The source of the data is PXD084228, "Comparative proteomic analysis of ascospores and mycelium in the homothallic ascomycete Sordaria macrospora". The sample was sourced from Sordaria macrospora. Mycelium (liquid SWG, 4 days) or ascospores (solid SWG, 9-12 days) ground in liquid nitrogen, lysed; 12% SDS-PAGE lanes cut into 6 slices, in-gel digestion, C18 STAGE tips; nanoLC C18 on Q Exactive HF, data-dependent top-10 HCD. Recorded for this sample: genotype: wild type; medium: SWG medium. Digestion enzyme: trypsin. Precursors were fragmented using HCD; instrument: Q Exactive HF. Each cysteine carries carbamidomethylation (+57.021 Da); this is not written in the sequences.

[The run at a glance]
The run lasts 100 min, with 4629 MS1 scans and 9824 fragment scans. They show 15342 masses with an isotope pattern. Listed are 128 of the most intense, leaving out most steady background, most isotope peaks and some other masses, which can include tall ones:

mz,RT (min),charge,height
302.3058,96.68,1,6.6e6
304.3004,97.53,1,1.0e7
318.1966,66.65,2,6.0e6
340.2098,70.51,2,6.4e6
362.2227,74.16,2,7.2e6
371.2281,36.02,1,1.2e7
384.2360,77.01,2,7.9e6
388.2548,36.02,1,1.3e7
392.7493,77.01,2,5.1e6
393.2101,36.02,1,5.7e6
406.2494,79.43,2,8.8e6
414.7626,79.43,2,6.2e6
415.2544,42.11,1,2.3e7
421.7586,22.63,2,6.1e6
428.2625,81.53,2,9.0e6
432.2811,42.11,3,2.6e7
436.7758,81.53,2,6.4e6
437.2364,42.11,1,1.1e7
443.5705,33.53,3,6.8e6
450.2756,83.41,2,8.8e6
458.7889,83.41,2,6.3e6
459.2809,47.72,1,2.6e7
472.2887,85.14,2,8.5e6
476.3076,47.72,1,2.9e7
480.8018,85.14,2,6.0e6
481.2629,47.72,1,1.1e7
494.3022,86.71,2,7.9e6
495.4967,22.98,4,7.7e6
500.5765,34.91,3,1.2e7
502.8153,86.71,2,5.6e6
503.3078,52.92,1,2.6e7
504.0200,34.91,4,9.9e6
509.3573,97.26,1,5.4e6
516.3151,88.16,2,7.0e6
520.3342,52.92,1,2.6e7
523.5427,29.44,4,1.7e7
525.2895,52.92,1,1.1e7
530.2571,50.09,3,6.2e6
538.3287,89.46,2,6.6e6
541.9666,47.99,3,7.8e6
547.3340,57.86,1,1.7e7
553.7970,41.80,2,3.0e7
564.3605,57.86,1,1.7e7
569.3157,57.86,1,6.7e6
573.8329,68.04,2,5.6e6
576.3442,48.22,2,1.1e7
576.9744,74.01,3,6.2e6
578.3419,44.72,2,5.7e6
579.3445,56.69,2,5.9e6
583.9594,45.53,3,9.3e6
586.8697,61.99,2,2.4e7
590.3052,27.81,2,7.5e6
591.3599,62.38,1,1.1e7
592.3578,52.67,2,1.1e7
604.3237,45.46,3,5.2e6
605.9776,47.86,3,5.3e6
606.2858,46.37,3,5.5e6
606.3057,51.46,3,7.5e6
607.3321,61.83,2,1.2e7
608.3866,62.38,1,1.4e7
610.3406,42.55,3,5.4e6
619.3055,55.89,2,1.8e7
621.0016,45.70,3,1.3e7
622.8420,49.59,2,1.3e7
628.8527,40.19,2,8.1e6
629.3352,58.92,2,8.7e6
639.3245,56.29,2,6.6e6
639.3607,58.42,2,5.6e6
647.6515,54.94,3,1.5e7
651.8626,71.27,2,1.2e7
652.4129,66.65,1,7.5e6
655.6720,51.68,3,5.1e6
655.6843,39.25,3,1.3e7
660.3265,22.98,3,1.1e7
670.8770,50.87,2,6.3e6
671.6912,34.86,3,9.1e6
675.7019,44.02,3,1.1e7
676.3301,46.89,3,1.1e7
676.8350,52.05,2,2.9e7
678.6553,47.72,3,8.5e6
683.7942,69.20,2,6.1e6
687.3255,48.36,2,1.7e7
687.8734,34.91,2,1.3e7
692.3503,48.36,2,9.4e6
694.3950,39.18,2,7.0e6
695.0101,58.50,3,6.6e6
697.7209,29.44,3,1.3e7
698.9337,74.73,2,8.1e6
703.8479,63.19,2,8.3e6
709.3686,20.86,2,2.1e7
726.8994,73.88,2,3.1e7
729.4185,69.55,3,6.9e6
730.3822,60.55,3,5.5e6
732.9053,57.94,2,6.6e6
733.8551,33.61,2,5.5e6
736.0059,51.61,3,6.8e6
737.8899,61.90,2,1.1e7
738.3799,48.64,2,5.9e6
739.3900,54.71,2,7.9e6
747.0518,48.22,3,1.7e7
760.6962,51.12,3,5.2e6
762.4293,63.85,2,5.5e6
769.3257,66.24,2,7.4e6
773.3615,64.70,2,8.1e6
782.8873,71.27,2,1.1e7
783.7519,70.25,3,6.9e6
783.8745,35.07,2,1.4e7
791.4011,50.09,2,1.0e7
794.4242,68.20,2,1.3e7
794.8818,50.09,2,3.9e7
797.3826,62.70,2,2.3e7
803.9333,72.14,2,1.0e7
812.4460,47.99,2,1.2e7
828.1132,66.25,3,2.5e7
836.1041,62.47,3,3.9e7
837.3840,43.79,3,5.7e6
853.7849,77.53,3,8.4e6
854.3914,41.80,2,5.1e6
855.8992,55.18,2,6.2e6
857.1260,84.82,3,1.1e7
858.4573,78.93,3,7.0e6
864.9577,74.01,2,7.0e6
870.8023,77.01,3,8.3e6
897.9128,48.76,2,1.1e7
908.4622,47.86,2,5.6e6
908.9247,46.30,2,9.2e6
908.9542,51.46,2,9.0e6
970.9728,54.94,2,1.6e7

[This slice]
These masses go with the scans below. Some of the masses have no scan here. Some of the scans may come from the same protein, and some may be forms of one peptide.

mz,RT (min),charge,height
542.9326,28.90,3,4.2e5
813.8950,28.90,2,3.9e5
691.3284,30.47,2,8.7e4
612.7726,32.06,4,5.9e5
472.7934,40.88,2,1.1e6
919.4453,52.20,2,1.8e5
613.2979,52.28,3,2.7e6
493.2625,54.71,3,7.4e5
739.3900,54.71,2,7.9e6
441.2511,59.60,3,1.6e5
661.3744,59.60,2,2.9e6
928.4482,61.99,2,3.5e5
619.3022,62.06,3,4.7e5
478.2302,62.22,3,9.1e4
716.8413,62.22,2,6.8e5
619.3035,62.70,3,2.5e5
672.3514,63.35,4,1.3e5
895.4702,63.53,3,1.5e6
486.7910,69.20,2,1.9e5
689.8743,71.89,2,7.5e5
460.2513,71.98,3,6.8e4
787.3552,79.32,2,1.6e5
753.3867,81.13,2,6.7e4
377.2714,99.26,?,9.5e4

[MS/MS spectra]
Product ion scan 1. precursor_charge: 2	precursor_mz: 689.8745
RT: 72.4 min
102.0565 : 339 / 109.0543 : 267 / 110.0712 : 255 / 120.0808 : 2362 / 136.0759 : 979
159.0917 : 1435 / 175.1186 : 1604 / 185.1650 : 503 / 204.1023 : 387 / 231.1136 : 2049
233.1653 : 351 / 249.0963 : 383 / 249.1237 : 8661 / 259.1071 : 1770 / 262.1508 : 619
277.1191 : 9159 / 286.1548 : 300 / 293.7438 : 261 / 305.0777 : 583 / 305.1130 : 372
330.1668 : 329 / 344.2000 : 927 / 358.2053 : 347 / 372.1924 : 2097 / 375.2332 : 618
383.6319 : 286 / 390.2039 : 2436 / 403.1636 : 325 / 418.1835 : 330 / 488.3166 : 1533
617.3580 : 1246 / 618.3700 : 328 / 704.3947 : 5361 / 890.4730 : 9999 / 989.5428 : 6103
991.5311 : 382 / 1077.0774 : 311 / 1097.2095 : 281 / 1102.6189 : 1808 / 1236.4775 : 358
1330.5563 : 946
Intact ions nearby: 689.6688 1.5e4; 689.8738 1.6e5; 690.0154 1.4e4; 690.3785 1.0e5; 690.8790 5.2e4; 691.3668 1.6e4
ID: EFIVWSEIISR
Probability: 0.99
Source protein: Aminopeptidase (SMACR_00380, A0A8S8ZP02)
Assignments: 102.0565 is a1, 120.0808 is F immonium, 159.0917 is W immonium, 175.1186 is y1, 249.1237 is a2, 259.1071 is b2-H2O, 262.1508 is y2, 277.1191 is b2, 286.1548 is VW internal, 330.1668 is SEI internal, 358.2053 is y3-NH3, 372.1924 is b3-H2O, 375.2332 is y3, 390.2039 is b3, 403.1636 is WSE internal, 488.3166 is y4, 617.3580 is y5, 704.3947 is y6, 890.4730 is y7, 989.5428 is y8, 1102.6189 is y9

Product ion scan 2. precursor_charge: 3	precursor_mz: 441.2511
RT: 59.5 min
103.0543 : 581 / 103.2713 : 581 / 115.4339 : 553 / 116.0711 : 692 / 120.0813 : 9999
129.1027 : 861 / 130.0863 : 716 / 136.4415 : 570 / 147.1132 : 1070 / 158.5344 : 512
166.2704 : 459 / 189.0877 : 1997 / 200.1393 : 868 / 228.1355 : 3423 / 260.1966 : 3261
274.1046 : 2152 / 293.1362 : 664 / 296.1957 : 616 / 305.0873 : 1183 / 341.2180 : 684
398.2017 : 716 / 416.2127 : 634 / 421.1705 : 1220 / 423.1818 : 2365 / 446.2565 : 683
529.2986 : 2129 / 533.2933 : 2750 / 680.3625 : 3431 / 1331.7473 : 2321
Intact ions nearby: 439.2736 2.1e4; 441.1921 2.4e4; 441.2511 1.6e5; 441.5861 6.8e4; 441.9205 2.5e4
ID: STLNLLFSGEIK
Probability: 0.99
Source protein: Aminopeptidase (SMACR_00380, A0A8S8ZP02)
Assignments: 120.0813 is F immonium, 129.1027 is y1-H2O, 130.0863 is y1-NH3, 147.1132 is y1, 189.0877 is b2, 200.1393 is LN-CO internal, 228.1355 is LN internal, 260.1966 is y2, 274.1046 is SGE internal, 341.2180 is LNL internal, 398.2017 is b4-H2O, 416.2127 is b4, 421.1705 is FSGE internal, 446.2565 is y4, 529.2986 is b5, 533.2933 is y5, 680.3625 is y6

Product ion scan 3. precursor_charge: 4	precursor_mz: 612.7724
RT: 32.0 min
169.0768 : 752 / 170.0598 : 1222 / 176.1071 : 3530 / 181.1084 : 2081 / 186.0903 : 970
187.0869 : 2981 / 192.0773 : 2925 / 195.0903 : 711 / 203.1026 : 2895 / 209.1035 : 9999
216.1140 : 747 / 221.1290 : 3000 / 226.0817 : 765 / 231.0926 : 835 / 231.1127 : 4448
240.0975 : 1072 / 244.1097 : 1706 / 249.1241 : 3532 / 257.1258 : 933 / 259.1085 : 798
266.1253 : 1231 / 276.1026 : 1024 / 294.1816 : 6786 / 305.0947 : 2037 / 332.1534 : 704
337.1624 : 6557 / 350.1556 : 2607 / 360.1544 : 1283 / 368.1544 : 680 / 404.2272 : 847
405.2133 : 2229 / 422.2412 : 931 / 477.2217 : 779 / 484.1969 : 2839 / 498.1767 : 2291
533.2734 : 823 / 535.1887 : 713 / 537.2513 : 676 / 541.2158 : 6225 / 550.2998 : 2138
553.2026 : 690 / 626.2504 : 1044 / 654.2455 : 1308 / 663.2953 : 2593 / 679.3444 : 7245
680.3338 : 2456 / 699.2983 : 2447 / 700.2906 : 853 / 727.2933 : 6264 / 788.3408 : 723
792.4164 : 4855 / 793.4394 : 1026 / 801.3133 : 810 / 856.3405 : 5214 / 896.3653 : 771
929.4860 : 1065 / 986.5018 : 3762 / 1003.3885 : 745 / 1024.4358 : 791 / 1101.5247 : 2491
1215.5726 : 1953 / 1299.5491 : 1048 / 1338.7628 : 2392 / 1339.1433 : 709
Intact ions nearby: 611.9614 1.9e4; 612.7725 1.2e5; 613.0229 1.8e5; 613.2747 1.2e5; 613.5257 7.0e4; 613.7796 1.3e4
ID: AHQM[+15.9949]GWEFTENDGHIEQQFK
Probability: 0.99
Source protein: Aminopeptidase (SMACR_00380, A0A8S8ZP02)
Assignments: 181.1084 is a2, 209.1035 is b2, 216.1140 is GW-CO internal, 221.1290 is FT-CO internal, 231.1127 is FT-H2O internal, 244.1097 is GW internal, 249.1241 is FT internal, 257.1258 is QQ internal, 266.1253 is HQ internal, 276.1026 is QM[+15.9949] internal, 294.1816 is y2, 337.1624 is b3, 404.2272 is y3-H2O, 405.2133 is y3-NH3, 422.2412 is y3, 477.2217 is b5-CH4SO, 484.1969 is b4, 533.2734 is y4-NH3, 541.2158 is b5, 550.2998 is y4, 663.2953 is b6-CH4SO, 679.3444 is y5, 699.2983 is a6, 727.2933 is b6, 792.4164 is y6, 856.3405 is b7, 929.4860 is y7, 986.5018 is y8, 1101.5247 is y9, 1215.5726 is y10

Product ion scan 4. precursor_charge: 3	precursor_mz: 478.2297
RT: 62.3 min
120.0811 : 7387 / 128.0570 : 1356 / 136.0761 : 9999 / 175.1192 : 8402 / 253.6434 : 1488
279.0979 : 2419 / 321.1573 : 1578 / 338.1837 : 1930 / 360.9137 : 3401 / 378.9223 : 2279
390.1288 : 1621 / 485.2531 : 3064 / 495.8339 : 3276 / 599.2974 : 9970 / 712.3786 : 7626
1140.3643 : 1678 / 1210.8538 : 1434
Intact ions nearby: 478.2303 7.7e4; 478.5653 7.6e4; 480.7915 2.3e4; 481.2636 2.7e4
ID: EEYDAILNFYR
Probability: 0.99
Source protein: Aminopeptidase (SMACR_00380, A0A8S8ZP02)
Assignments: 120.0811 is F immonium, 136.0761 is Y immonium, 175.1192 is y1, 279.0979 is YD internal, 321.1573 is y2-NH3, 338.1837 is y2, 485.2531 is y3, 599.2974 is y4, 712.3786 is y5

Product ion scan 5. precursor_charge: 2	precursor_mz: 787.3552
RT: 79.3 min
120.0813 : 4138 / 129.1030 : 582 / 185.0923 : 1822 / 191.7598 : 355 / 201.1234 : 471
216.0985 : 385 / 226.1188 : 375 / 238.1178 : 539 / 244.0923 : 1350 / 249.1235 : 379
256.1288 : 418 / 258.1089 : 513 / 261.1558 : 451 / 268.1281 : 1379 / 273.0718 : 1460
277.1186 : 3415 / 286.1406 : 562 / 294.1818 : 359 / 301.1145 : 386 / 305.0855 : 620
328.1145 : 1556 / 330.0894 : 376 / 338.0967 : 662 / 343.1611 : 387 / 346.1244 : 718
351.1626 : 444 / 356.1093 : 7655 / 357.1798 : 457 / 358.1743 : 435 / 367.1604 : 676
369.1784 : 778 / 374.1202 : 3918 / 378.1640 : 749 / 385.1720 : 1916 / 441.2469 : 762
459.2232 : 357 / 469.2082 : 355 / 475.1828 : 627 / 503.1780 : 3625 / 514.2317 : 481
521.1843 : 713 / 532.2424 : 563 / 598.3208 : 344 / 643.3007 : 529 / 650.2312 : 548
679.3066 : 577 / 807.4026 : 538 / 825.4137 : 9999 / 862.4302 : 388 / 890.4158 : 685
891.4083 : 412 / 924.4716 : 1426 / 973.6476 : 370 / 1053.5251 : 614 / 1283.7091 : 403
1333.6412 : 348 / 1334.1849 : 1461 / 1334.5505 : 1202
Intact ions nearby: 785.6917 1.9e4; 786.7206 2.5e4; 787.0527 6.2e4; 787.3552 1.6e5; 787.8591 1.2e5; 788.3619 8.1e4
ID: [+27.9949]-EDTFEVPGTEFFK
Probability: 0.90
Source protein: Aminopeptidase (SMACR_00380, A0A8S8ZP02)
Assignments: 120.0813 is F immonium, 129.1030 is y1-H2O, 238.1178 is PGT-H2O internal, 249.1235 is TF internal, 256.1288 is PGT internal, 273.0718 is b2, 277.1186 is FE internal, 294.1818 is y2, 346.1244 is a3, 356.1093 is b3-H2O, 374.1202 is b3, 378.1640 is TFE internal, 385.1720 is PGTE internal, 441.2469 is y3, 503.1780 is b4-H2O, 521.1843 is b4, 532.2424 is PGTEF internal, 650.2312 is b5, 679.3066 is PGTEFF internal, 807.4026 is y7-H2O, 825.4137 is y7, 924.4716 is y8, 1053.5251 is y9

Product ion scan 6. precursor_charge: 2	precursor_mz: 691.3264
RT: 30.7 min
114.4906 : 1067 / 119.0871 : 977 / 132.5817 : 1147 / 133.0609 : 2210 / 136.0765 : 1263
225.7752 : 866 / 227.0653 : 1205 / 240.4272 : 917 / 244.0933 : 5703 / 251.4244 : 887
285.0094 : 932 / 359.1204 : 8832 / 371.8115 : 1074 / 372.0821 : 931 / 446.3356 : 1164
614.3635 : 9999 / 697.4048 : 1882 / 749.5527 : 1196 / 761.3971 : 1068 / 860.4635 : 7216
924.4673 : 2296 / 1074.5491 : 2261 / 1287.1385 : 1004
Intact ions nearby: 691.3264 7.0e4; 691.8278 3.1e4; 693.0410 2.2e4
ID: DQDVYM[+15.9949]PTAGLR
Probability: 0.90
Source protein: Aminopeptidase (SMACR_00380, A0A8S8ZP02)
Assignments: 136.0765 is Y immonium, 227.0653 is b2-NH3, 244.0933 is b2, 359.1204 is b3, 614.3635 is y6, 697.4048 is y7-CH4SO, 761.3971 is y7, 860.4635 is y8-CH4SO, 924.4673 is y8

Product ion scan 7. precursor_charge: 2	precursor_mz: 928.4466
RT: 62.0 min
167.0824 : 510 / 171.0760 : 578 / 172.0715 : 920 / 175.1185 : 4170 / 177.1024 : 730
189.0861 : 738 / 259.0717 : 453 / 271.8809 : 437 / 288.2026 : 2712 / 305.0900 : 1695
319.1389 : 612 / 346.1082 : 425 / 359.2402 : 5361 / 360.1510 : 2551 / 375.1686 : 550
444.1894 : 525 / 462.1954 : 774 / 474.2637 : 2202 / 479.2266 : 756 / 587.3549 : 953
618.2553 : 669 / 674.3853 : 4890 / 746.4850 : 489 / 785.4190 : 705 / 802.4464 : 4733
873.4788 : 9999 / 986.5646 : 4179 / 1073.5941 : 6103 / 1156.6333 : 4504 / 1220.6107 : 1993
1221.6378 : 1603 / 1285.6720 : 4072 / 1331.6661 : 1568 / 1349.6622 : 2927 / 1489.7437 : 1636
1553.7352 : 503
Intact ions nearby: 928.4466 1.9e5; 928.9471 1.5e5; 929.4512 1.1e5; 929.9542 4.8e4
ID: STNGFEM[+15.9949]SLAQSLDAIR
Probability: 0.99
Source protein: Aminopeptidase (SMACR_00380, A0A8S8ZP02)
Assignments: 171.0760 is b2-H2O, 172.0715 is NG internal, 175.1185 is y1, 189.0861 is b2, 288.2026 is y2, 319.1389 is NGF internal, 359.2402 is y3, 360.1510 is b4, 474.2637 is y4, 587.3549 is y5, 618.2553 is b6-H2O, 674.3853 is y6, 785.4190 is y7-NH3, 802.4464 is y7, 873.4788 is y8, 986.5646 is y9, 1073.5941 is y10, 1156.6333 is y11-CH4SO, 1220.6107 is y11, 1285.6720 is y12-CH4SO, 1331.6661 is y12-H2O, 1349.6622 is y12, 1553.7352 is y14

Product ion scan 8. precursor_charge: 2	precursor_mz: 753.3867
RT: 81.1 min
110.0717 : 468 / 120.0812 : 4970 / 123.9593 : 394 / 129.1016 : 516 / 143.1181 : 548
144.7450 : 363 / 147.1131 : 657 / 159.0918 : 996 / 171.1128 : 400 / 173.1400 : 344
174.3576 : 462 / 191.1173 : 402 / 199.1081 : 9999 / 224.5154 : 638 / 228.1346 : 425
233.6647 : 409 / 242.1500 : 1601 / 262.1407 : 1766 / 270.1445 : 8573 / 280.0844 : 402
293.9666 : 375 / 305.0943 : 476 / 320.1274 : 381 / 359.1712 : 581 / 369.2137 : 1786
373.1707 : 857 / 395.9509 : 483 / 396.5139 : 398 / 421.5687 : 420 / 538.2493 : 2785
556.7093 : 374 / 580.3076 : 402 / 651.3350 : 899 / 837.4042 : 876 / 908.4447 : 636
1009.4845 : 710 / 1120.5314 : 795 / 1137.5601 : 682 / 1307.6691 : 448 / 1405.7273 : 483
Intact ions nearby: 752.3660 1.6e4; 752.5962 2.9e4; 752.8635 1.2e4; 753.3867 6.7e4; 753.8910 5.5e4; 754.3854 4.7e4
ID: [+27.9949]-VAAVQTAWIFEDK
Probability: 0.85
Alternative assignments: none of these 0.15
Source protein: Aminopeptidase (SMACR_00380, A0A8S8ZP02)
Assignments: 120.0812 is F immonium, 129.1016 is y1-H2O, 147.1131 is y1, 159.0918 is W immonium, 171.1128 is a2, 199.1081 is b2, 228.1346 is VQ internal, 242.1500 is a3, 262.1407 is y2, 270.1445 is b3, 359.1712 is TAW internal, 369.2137 is b4, 373.1707 is y3-H2O, 538.2493 is y4, 580.3076 is b6-H2O, 651.3350 is y5, 837.4042 is y6, 908.4447 is y7, 1009.4845 is y8, 1120.5314 is y9-NH3, 1137.5601 is y9, 1307.6691 is y11

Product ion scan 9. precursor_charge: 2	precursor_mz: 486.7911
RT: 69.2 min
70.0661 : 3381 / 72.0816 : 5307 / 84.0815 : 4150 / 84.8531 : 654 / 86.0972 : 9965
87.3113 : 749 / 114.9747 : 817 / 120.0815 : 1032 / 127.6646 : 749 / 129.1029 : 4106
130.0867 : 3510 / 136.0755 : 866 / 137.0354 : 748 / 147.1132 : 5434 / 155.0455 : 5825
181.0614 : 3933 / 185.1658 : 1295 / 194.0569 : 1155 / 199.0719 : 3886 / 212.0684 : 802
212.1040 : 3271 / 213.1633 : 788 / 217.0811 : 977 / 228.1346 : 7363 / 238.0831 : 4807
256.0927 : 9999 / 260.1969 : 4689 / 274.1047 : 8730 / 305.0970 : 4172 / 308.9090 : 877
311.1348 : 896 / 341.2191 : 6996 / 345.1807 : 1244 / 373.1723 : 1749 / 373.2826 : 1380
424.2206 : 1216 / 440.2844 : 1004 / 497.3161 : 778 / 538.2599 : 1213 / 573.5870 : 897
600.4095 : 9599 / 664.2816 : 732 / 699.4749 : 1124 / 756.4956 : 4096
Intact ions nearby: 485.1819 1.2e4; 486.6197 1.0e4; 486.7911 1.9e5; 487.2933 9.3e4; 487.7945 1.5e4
ID: [+27.9949]-TSGVLNLLK
Probability: 0.90
Source protein: Aminopeptidase (SMACR_00380, A0A8S8ZP02)
Assignments: 72.0816 is V immonium, 84.0815 is K-NH3 immonium, 86.0972 is L/I immonium, 129.1029 is y1-H2O, 130.0867 is y1-NH3, 147.1132 is y1, 199.0719 is b2-H2O, 217.0811 is b2, 228.1346 is LN internal, 256.0927 is b3-H2O, 260.1969 is y2, 274.1047 is b3, 341.2191 is LNL internal, 373.1723 is b4, 373.2826 is y3, 440.2844 is VLNL internal, 600.4095 is y5, 699.4749 is y6, 756.4956 is y7

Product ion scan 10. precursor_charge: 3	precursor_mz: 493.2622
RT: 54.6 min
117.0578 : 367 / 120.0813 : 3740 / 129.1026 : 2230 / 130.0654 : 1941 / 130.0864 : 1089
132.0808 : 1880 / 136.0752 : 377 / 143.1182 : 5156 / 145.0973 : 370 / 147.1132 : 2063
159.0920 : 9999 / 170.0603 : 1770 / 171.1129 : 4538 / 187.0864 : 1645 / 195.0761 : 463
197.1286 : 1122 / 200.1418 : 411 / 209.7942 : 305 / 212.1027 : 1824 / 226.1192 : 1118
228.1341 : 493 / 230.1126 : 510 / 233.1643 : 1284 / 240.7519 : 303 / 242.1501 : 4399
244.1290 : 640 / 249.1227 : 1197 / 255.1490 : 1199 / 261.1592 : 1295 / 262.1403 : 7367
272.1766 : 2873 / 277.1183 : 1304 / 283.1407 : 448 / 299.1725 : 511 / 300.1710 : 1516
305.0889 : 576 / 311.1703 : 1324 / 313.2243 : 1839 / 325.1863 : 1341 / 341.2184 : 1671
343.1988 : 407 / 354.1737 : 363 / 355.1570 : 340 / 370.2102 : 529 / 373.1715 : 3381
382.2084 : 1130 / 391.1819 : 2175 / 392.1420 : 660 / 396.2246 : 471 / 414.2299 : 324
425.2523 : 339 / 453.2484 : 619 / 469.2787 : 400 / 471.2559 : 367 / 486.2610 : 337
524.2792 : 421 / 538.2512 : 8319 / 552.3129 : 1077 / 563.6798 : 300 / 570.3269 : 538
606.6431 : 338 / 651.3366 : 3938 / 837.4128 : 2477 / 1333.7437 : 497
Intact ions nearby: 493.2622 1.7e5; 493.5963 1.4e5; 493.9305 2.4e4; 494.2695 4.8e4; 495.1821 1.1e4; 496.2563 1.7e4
Against scan 8, the neutral mass is about 27.99 Da lighter. Recurring here: scan 8's y1, y2, y4, y5 and y6. Moved by the same mass: that scan's b2 to 171.1129, b3 to 242.1501, b4 to 341.2184.
ID: VAAVQTAWIFEDK
Probability: 0.99
Source protein: Aminopeptidase (SMACR_00380, A0A8S8ZP02)
Assignments: 120.0813 is F immonium, 129.1026 is y1-H2O, 130.0864 is y1-NH3, 143.1182 is a2, 147.1132 is y1, 159.0920 is W immonium, 171.1129 is b2, 187.0864 is y3-H2O(2+), 212.1027 is QT-H2O internal, 228.1341 is VQ internal, 230.1126 is QT internal, 233.1643 is IF-CO internal, 242.1501 is b3, 244.1290 is y2-H2O, 249.1227 is FE-CO internal, 261.1592 is IF internal, 262.1403 is y2, 272.1766 is WI-CO internal, 277.1183 is FE internal, 299.1725 is AVQ internal, 300.1710 is WI internal, 313.2243 is a4, 341.2184 is b4, 370.2102 is AAVQ internal, 373.1715 is y3-H2O, 391.1819 is y3, 469.2787 is b5, 538.2512 is y4, 552.3129 is b6-H2O, 570.3269 is b6, 651.3366 is y5, 837.4128 is y6

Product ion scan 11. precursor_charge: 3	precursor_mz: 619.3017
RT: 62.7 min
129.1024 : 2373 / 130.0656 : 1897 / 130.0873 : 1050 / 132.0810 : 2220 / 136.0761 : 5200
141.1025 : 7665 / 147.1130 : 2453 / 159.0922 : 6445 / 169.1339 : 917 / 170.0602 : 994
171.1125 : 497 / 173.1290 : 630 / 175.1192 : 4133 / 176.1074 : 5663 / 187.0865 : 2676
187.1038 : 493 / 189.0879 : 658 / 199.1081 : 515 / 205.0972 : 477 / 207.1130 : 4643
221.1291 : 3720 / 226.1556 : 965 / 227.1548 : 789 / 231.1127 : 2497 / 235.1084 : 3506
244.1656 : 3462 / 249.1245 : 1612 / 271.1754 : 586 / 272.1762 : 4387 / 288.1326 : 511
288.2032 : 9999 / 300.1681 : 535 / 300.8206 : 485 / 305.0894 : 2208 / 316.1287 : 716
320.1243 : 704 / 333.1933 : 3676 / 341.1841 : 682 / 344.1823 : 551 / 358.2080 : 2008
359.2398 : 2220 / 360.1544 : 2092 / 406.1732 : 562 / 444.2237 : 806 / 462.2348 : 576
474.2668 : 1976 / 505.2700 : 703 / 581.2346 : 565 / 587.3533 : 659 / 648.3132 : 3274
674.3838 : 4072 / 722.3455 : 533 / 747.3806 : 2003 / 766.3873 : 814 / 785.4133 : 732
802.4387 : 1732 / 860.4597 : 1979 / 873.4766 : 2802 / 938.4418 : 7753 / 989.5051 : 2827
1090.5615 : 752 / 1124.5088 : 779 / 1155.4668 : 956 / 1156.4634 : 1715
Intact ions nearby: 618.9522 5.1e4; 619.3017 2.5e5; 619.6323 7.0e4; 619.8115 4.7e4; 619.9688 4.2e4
Same neutral mass as scan 7, at another charge. The peaks in common include that scan's y1, y2, y3, y4, y5, y6, y7 and y8.
ID: STNGFEM[+15.9949]SLAQSLDAIR
Probability: 0.99
Source protein: Aminopeptidase (SMACR_00380, A0A8S8ZP02)
Assignments: 175.1192 is y1, 189.0879 is b2, 271.1754 is y2-NH3, 288.2032 is y2, 359.2398 is y3, 360.1544 is b4, 474.2668 is y4, 587.3533 is y5, 674.3838 is y6, 785.4133 is y7-NH3, 802.4387 is y7, 873.4766 is y8

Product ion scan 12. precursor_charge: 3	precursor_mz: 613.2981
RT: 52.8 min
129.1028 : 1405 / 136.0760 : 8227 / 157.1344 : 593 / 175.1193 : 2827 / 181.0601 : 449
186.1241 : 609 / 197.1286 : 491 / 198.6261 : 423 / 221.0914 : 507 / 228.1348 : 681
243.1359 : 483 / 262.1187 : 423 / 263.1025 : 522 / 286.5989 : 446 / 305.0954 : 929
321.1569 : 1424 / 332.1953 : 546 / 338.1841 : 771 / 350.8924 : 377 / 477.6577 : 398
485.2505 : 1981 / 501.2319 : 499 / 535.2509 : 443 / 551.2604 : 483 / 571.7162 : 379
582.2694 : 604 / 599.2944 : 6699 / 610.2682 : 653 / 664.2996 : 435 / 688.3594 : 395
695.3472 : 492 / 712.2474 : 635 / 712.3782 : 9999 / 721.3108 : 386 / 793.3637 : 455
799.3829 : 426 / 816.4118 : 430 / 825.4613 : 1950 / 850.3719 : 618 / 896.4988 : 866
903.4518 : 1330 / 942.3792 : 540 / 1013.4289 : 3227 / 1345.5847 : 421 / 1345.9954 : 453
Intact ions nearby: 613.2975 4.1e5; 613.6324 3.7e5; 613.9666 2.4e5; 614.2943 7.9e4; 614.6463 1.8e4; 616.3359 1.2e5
Relative to scan 4, the neutral mass is about 405.21 Da heavier. Shared peaks include that scan's y1, y2, y3, y4 and y5.
ID: YGGKEEYDAILNFYR
Probability: 0.99
Source protein: Aminopeptidase (SMACR_00380, A0A8S8ZP02)
Assignments: 136.0760 is Y immonium, 175.1193 is y1, 186.1241 is GK internal, 221.0914 is b2, 228.1348 is LN internal, 262.1187 is NF internal, 321.1569 is y2-NH3, 338.1841 is y2, 485.2505 is y3, 535.2509 is b5, 582.2694 is y4-NH3, 599.2944 is y4, 664.2996 is b6, 695.3472 is y5-NH3, 712.3782 is y5, 825.4613 is y6, 896.4988 is y7, 942.3792 is b8, 1013.4289 is b9

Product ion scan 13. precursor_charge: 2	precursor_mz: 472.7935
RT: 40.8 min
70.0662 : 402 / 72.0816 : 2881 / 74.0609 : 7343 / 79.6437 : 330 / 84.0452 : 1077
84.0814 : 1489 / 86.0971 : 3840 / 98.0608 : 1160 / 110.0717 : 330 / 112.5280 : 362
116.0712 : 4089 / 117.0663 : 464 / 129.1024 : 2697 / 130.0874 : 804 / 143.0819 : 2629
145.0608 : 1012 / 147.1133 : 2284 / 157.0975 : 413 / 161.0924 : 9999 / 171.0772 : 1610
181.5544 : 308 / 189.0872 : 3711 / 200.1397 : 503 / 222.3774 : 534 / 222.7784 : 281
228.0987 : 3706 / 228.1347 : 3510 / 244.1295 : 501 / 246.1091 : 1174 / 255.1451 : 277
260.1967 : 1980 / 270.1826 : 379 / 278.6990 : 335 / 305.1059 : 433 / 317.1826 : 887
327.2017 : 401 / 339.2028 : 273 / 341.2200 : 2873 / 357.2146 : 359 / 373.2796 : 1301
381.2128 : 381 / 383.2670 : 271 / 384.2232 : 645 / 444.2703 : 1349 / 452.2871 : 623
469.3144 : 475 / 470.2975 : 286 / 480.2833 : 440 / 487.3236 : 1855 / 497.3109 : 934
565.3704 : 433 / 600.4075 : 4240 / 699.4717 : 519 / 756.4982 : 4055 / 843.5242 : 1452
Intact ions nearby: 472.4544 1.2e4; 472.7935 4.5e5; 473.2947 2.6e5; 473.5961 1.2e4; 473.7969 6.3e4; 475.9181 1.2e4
Against scan 9, this peptide measures about 28.00 Da lighter. Recurring here: that scan's y1, y2, y3, y5, y6 and y7. Shifted by that mass: that scan's b2 to 189.0872, b3 to 246.1091.
ID: TSGVLNLLK
Probability: 0.99
Source protein: Aminopeptidase (SMACR_00380, A0A8S8ZP02)
Assignments: 72.0816 is V immonium, 74.0609 is a1, 84.0814 is K-NH3 immonium, 86.0971 is L/I immonium, 117.0663 is SG-CO internal, 129.1024 is y1-H2O, 130.0874 is y1-NH3, 145.0608 is SG internal, 147.1133 is y1, 157.0975 is GV internal, 161.0924 is a2, 171.0772 is b2-H2O, 189.0872 is b2, 200.1397 is LN-CO internal, 228.0987 is b3-H2O, 228.1347 is LN internal, 244.1295 is SGV internal, 246.1091 is b3, 260.1967 is y2, 270.1826 is GVL internal, 327.2017 is VLN internal, 341.2200 is LNL internal, 357.2146 is SGVL internal, 373.2796 is y3, 384.2232 is GVLN internal, 469.3144 is y4-H2O, 470.2975 is y4-NH3, 487.3236 is y4, 600.4075 is y5, 699.4717 is y6, 756.4982 is y7, 843.5242 is y8

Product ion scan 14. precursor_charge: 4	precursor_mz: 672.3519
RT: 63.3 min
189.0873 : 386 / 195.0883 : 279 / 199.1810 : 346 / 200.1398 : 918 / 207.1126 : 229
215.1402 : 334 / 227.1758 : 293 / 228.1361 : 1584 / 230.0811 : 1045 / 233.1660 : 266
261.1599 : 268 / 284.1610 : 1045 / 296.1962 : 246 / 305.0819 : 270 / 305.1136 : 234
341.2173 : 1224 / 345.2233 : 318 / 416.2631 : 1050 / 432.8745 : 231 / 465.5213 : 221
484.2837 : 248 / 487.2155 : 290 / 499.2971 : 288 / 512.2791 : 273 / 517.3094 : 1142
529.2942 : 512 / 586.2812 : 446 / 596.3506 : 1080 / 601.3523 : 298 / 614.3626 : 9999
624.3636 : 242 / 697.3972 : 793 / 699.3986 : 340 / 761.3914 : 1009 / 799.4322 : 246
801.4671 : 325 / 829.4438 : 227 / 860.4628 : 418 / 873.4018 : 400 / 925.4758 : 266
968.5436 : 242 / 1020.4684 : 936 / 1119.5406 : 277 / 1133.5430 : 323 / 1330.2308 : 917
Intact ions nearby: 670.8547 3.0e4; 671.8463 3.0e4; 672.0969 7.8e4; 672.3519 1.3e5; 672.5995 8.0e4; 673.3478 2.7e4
ID: STLNLLFSGEIKDQDVYM[+15.9949]PTAGLR as its M+2 isotope
Probability: 0.90
Source protein: Aminopeptidase (SMACR_00380, A0A8S8ZP02)
Assignments: 189.0873 is b2, 199.1810 is LL-CO internal, 200.1398 is LN-CO internal, 215.1402 is TL internal, 227.1758 is LL internal, 228.1361 is LN internal, 233.1660 is LF-CO internal, 261.1599 is LF internal, 284.1610 is b3-H2O, 341.2173 is LNL internal, 345.2233 is y3, 416.2631 is y4, 487.2155 is KDQD internal, 499.2971 is y5-H2O, 512.2791 is b5-NH3, 517.3094 is y5, 529.2942 is b5, 596.3506 is y6-H2O, 614.3626 is y6, 624.3636 is b6-H2O, 697.3972 is y7-CH4SO, 761.3914 is y7, 860.4628 is y8-CH4SO

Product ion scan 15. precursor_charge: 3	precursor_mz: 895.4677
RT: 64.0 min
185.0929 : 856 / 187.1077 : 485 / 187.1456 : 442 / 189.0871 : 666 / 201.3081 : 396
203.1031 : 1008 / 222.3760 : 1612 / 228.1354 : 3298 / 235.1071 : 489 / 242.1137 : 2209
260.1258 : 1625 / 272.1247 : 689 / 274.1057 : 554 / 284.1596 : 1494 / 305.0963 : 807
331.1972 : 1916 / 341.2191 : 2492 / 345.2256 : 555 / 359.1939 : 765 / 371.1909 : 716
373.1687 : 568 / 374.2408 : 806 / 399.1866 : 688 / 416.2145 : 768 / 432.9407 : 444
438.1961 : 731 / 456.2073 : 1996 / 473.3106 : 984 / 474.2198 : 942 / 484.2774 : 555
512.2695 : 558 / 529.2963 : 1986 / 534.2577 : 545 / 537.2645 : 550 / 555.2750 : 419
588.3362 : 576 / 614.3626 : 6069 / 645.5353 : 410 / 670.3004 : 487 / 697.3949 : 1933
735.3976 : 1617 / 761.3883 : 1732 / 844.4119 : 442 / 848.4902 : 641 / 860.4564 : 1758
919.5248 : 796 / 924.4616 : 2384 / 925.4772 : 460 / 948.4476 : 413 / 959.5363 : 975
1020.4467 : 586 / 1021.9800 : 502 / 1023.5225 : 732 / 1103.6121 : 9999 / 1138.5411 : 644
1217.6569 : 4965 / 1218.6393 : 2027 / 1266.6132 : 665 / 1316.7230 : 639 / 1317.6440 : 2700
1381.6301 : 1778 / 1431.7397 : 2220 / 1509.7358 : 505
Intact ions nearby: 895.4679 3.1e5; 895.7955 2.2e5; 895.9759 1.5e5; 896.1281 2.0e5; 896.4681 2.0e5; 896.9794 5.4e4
Against scan 6, this peptide measures about 1302.74 Da heavier. The peaks in common include scan 6's y6, y7 and y8.
ID: STLNLLFSGEIKDQDVYM[+15.9949]PTAGLR
Probability: 0.90
Source protein: Aminopeptidase (SMACR_00380, A0A8S8ZP02)
Assignments: 189.0871 is b2, 284.1596 is b3-H2O, 341.2191 is LNL internal, 345.2256 is y3, 374.2408 is LLF internal, 399.1866 is b4-NH3, 416.2145 is b4, 512.2695 is y9(2+), 529.2963 is b5, 614.3626 is y6, 697.3949 is y7-CH4SO, 761.3883 is y7, 860.4564 is y8-CH4SO, 924.4616 is y8, 948.4476 is y17(2+), 959.5363 is y9-CH4SO, 1021.9800 is y18(2+), 1023.5225 is y9, 1138.5411 is y10, 1266.6132 is y11, 1317.6440 is y12-CH4SO, 1381.6301 is y12, 1509.7358 is y13

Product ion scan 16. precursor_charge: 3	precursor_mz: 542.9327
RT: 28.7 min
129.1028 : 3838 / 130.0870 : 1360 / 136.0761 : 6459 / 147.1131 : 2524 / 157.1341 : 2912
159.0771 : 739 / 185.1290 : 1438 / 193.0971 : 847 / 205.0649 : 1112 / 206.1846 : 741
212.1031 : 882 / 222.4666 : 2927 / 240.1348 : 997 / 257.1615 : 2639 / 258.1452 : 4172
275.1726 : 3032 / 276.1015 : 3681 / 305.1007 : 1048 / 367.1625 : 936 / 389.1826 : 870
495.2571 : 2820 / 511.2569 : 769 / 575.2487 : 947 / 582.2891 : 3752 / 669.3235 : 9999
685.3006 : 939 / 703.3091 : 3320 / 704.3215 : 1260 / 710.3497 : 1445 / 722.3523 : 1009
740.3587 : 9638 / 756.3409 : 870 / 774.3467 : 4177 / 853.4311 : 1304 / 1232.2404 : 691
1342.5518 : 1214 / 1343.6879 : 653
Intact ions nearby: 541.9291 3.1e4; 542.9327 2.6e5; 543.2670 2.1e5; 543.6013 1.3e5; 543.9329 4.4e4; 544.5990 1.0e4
ID: AGM[+15.9949]IADAGALASSGYQK
Probability: 0.99
Source protein: Aminopeptidase (SMACR_00380, A0A8S8ZP02)
Assignments: 129.1028 is y1-H2O, 130.0870 is y1-NH3, 136.0761 is Y immonium, 147.1131 is y1, 157.1341 is IA-CO internal, 159.0771 is AS internal, 185.1290 is IA internal, 205.0649 is GM[+15.9949] internal, 212.1031 is b3-CH4SO, 257.1615 is y2-H2O, 258.1452 is y2-NH3, 275.1726 is y2, 276.1015 is b3, 389.1826 is b4, 495.2571 is y4, 575.2487 is b6, 582.2891 is y5, 669.3235 is y6, 685.3006 is b8-H2O, 703.3091 is b8, 710.3497 is b9-CH4SO, 722.3523 is y7-H2O, 740.3587 is y7, 756.3409 is b9-H2O, 774.3467 is b9

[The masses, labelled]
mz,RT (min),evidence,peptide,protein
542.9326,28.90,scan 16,AGM[+15.9949]IADAGALASSGYQK,Aminopeptidase (A0A8S8ZP02)
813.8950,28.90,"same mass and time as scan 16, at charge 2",AGM[+15.9949]IADAGALASSGYQK,Aminopeptidase (A0A8S8ZP02)
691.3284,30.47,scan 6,DQDVYM[+15.9949]PTAGLR,Aminopeptidase (A0A8S8ZP02)
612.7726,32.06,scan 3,AHQM[+15.9949]GWEFTENDGHIEQQFK,Aminopeptidase (A0A8S8ZP02)
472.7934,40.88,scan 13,TSGVLNLLK,Aminopeptidase (A0A8S8ZP02)
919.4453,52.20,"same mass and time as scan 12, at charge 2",YGGKEEYDAILNFYR,Aminopeptidase (A0A8S8ZP02)
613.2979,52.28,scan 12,YGGKEEYDAILNFYR,Aminopeptidase (A0A8S8ZP02)
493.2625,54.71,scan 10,VAAVQTAWIFEDK,Aminopeptidase (A0A8S8ZP02)
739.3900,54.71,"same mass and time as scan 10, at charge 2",VAAVQTAWIFEDK,Aminopeptidase (A0A8S8ZP02)
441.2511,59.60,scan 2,STLNLLFSGEIK,Aminopeptidase (A0A8S8ZP02)
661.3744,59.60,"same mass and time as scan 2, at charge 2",STLNLLFSGEIK,Aminopeptidase (A0A8S8ZP02)
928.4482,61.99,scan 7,STNGFEM[+15.9949]SLAQSLDAIR,Aminopeptidase (A0A8S8ZP02)
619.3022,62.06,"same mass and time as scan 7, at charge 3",STNGFEM[+15.9949]SLAQSLDAIR,Aminopeptidase (A0A8S8ZP02)
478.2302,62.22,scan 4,EEYDAILNFYR,Aminopeptidase (A0A8S8ZP02)
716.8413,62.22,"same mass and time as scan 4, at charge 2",EEYDAILNFYR,Aminopeptidase (A0A8S8ZP02)
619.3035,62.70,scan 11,STNGFEM[+15.9949]SLAQSLDAIR,Aminopeptidase (A0A8S8ZP02)
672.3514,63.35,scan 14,STLNLLFSGEIKDQDVYM[+15.9949]PTAGLR as its M+2 isotope,Aminopeptidase (A0A8S8ZP02)
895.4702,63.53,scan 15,STLNLLFSGEIKDQDVYM[+15.9949]PTAGLR,Aminopeptidase (A0A8S8ZP02)
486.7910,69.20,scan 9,[+27.9949]-TSGVLNLLK,Aminopeptidase (A0A8S8ZP02)
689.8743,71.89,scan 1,EFIVWSEIISR,Aminopeptidase (A0A8S8ZP02)
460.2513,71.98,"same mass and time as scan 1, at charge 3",EFIVWSEIISR,Aminopeptidase (A0A8S8ZP02)
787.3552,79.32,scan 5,[+27.9949]-EDTFEVPGTEFFK,Aminopeptidase (A0A8S8ZP02)
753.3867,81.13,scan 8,[+27.9949]-VAAVQTAWIFEDK,Aminopeptidase (A0A8S8ZP02)
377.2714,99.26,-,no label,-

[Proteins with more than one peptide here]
- Scans 1, 2, 3, 4, 5, 6, 7, 8, 9, 10, 11, 12, 13, 14, 15 and 16: 12 peptides of Aminopeptidase (SMACR_00380, A0A8S8ZP02). These scans cover residues 621-633, 669-694, 701-724, 742-761, 810-824, 850-873 and 932-948 of its 972 residues.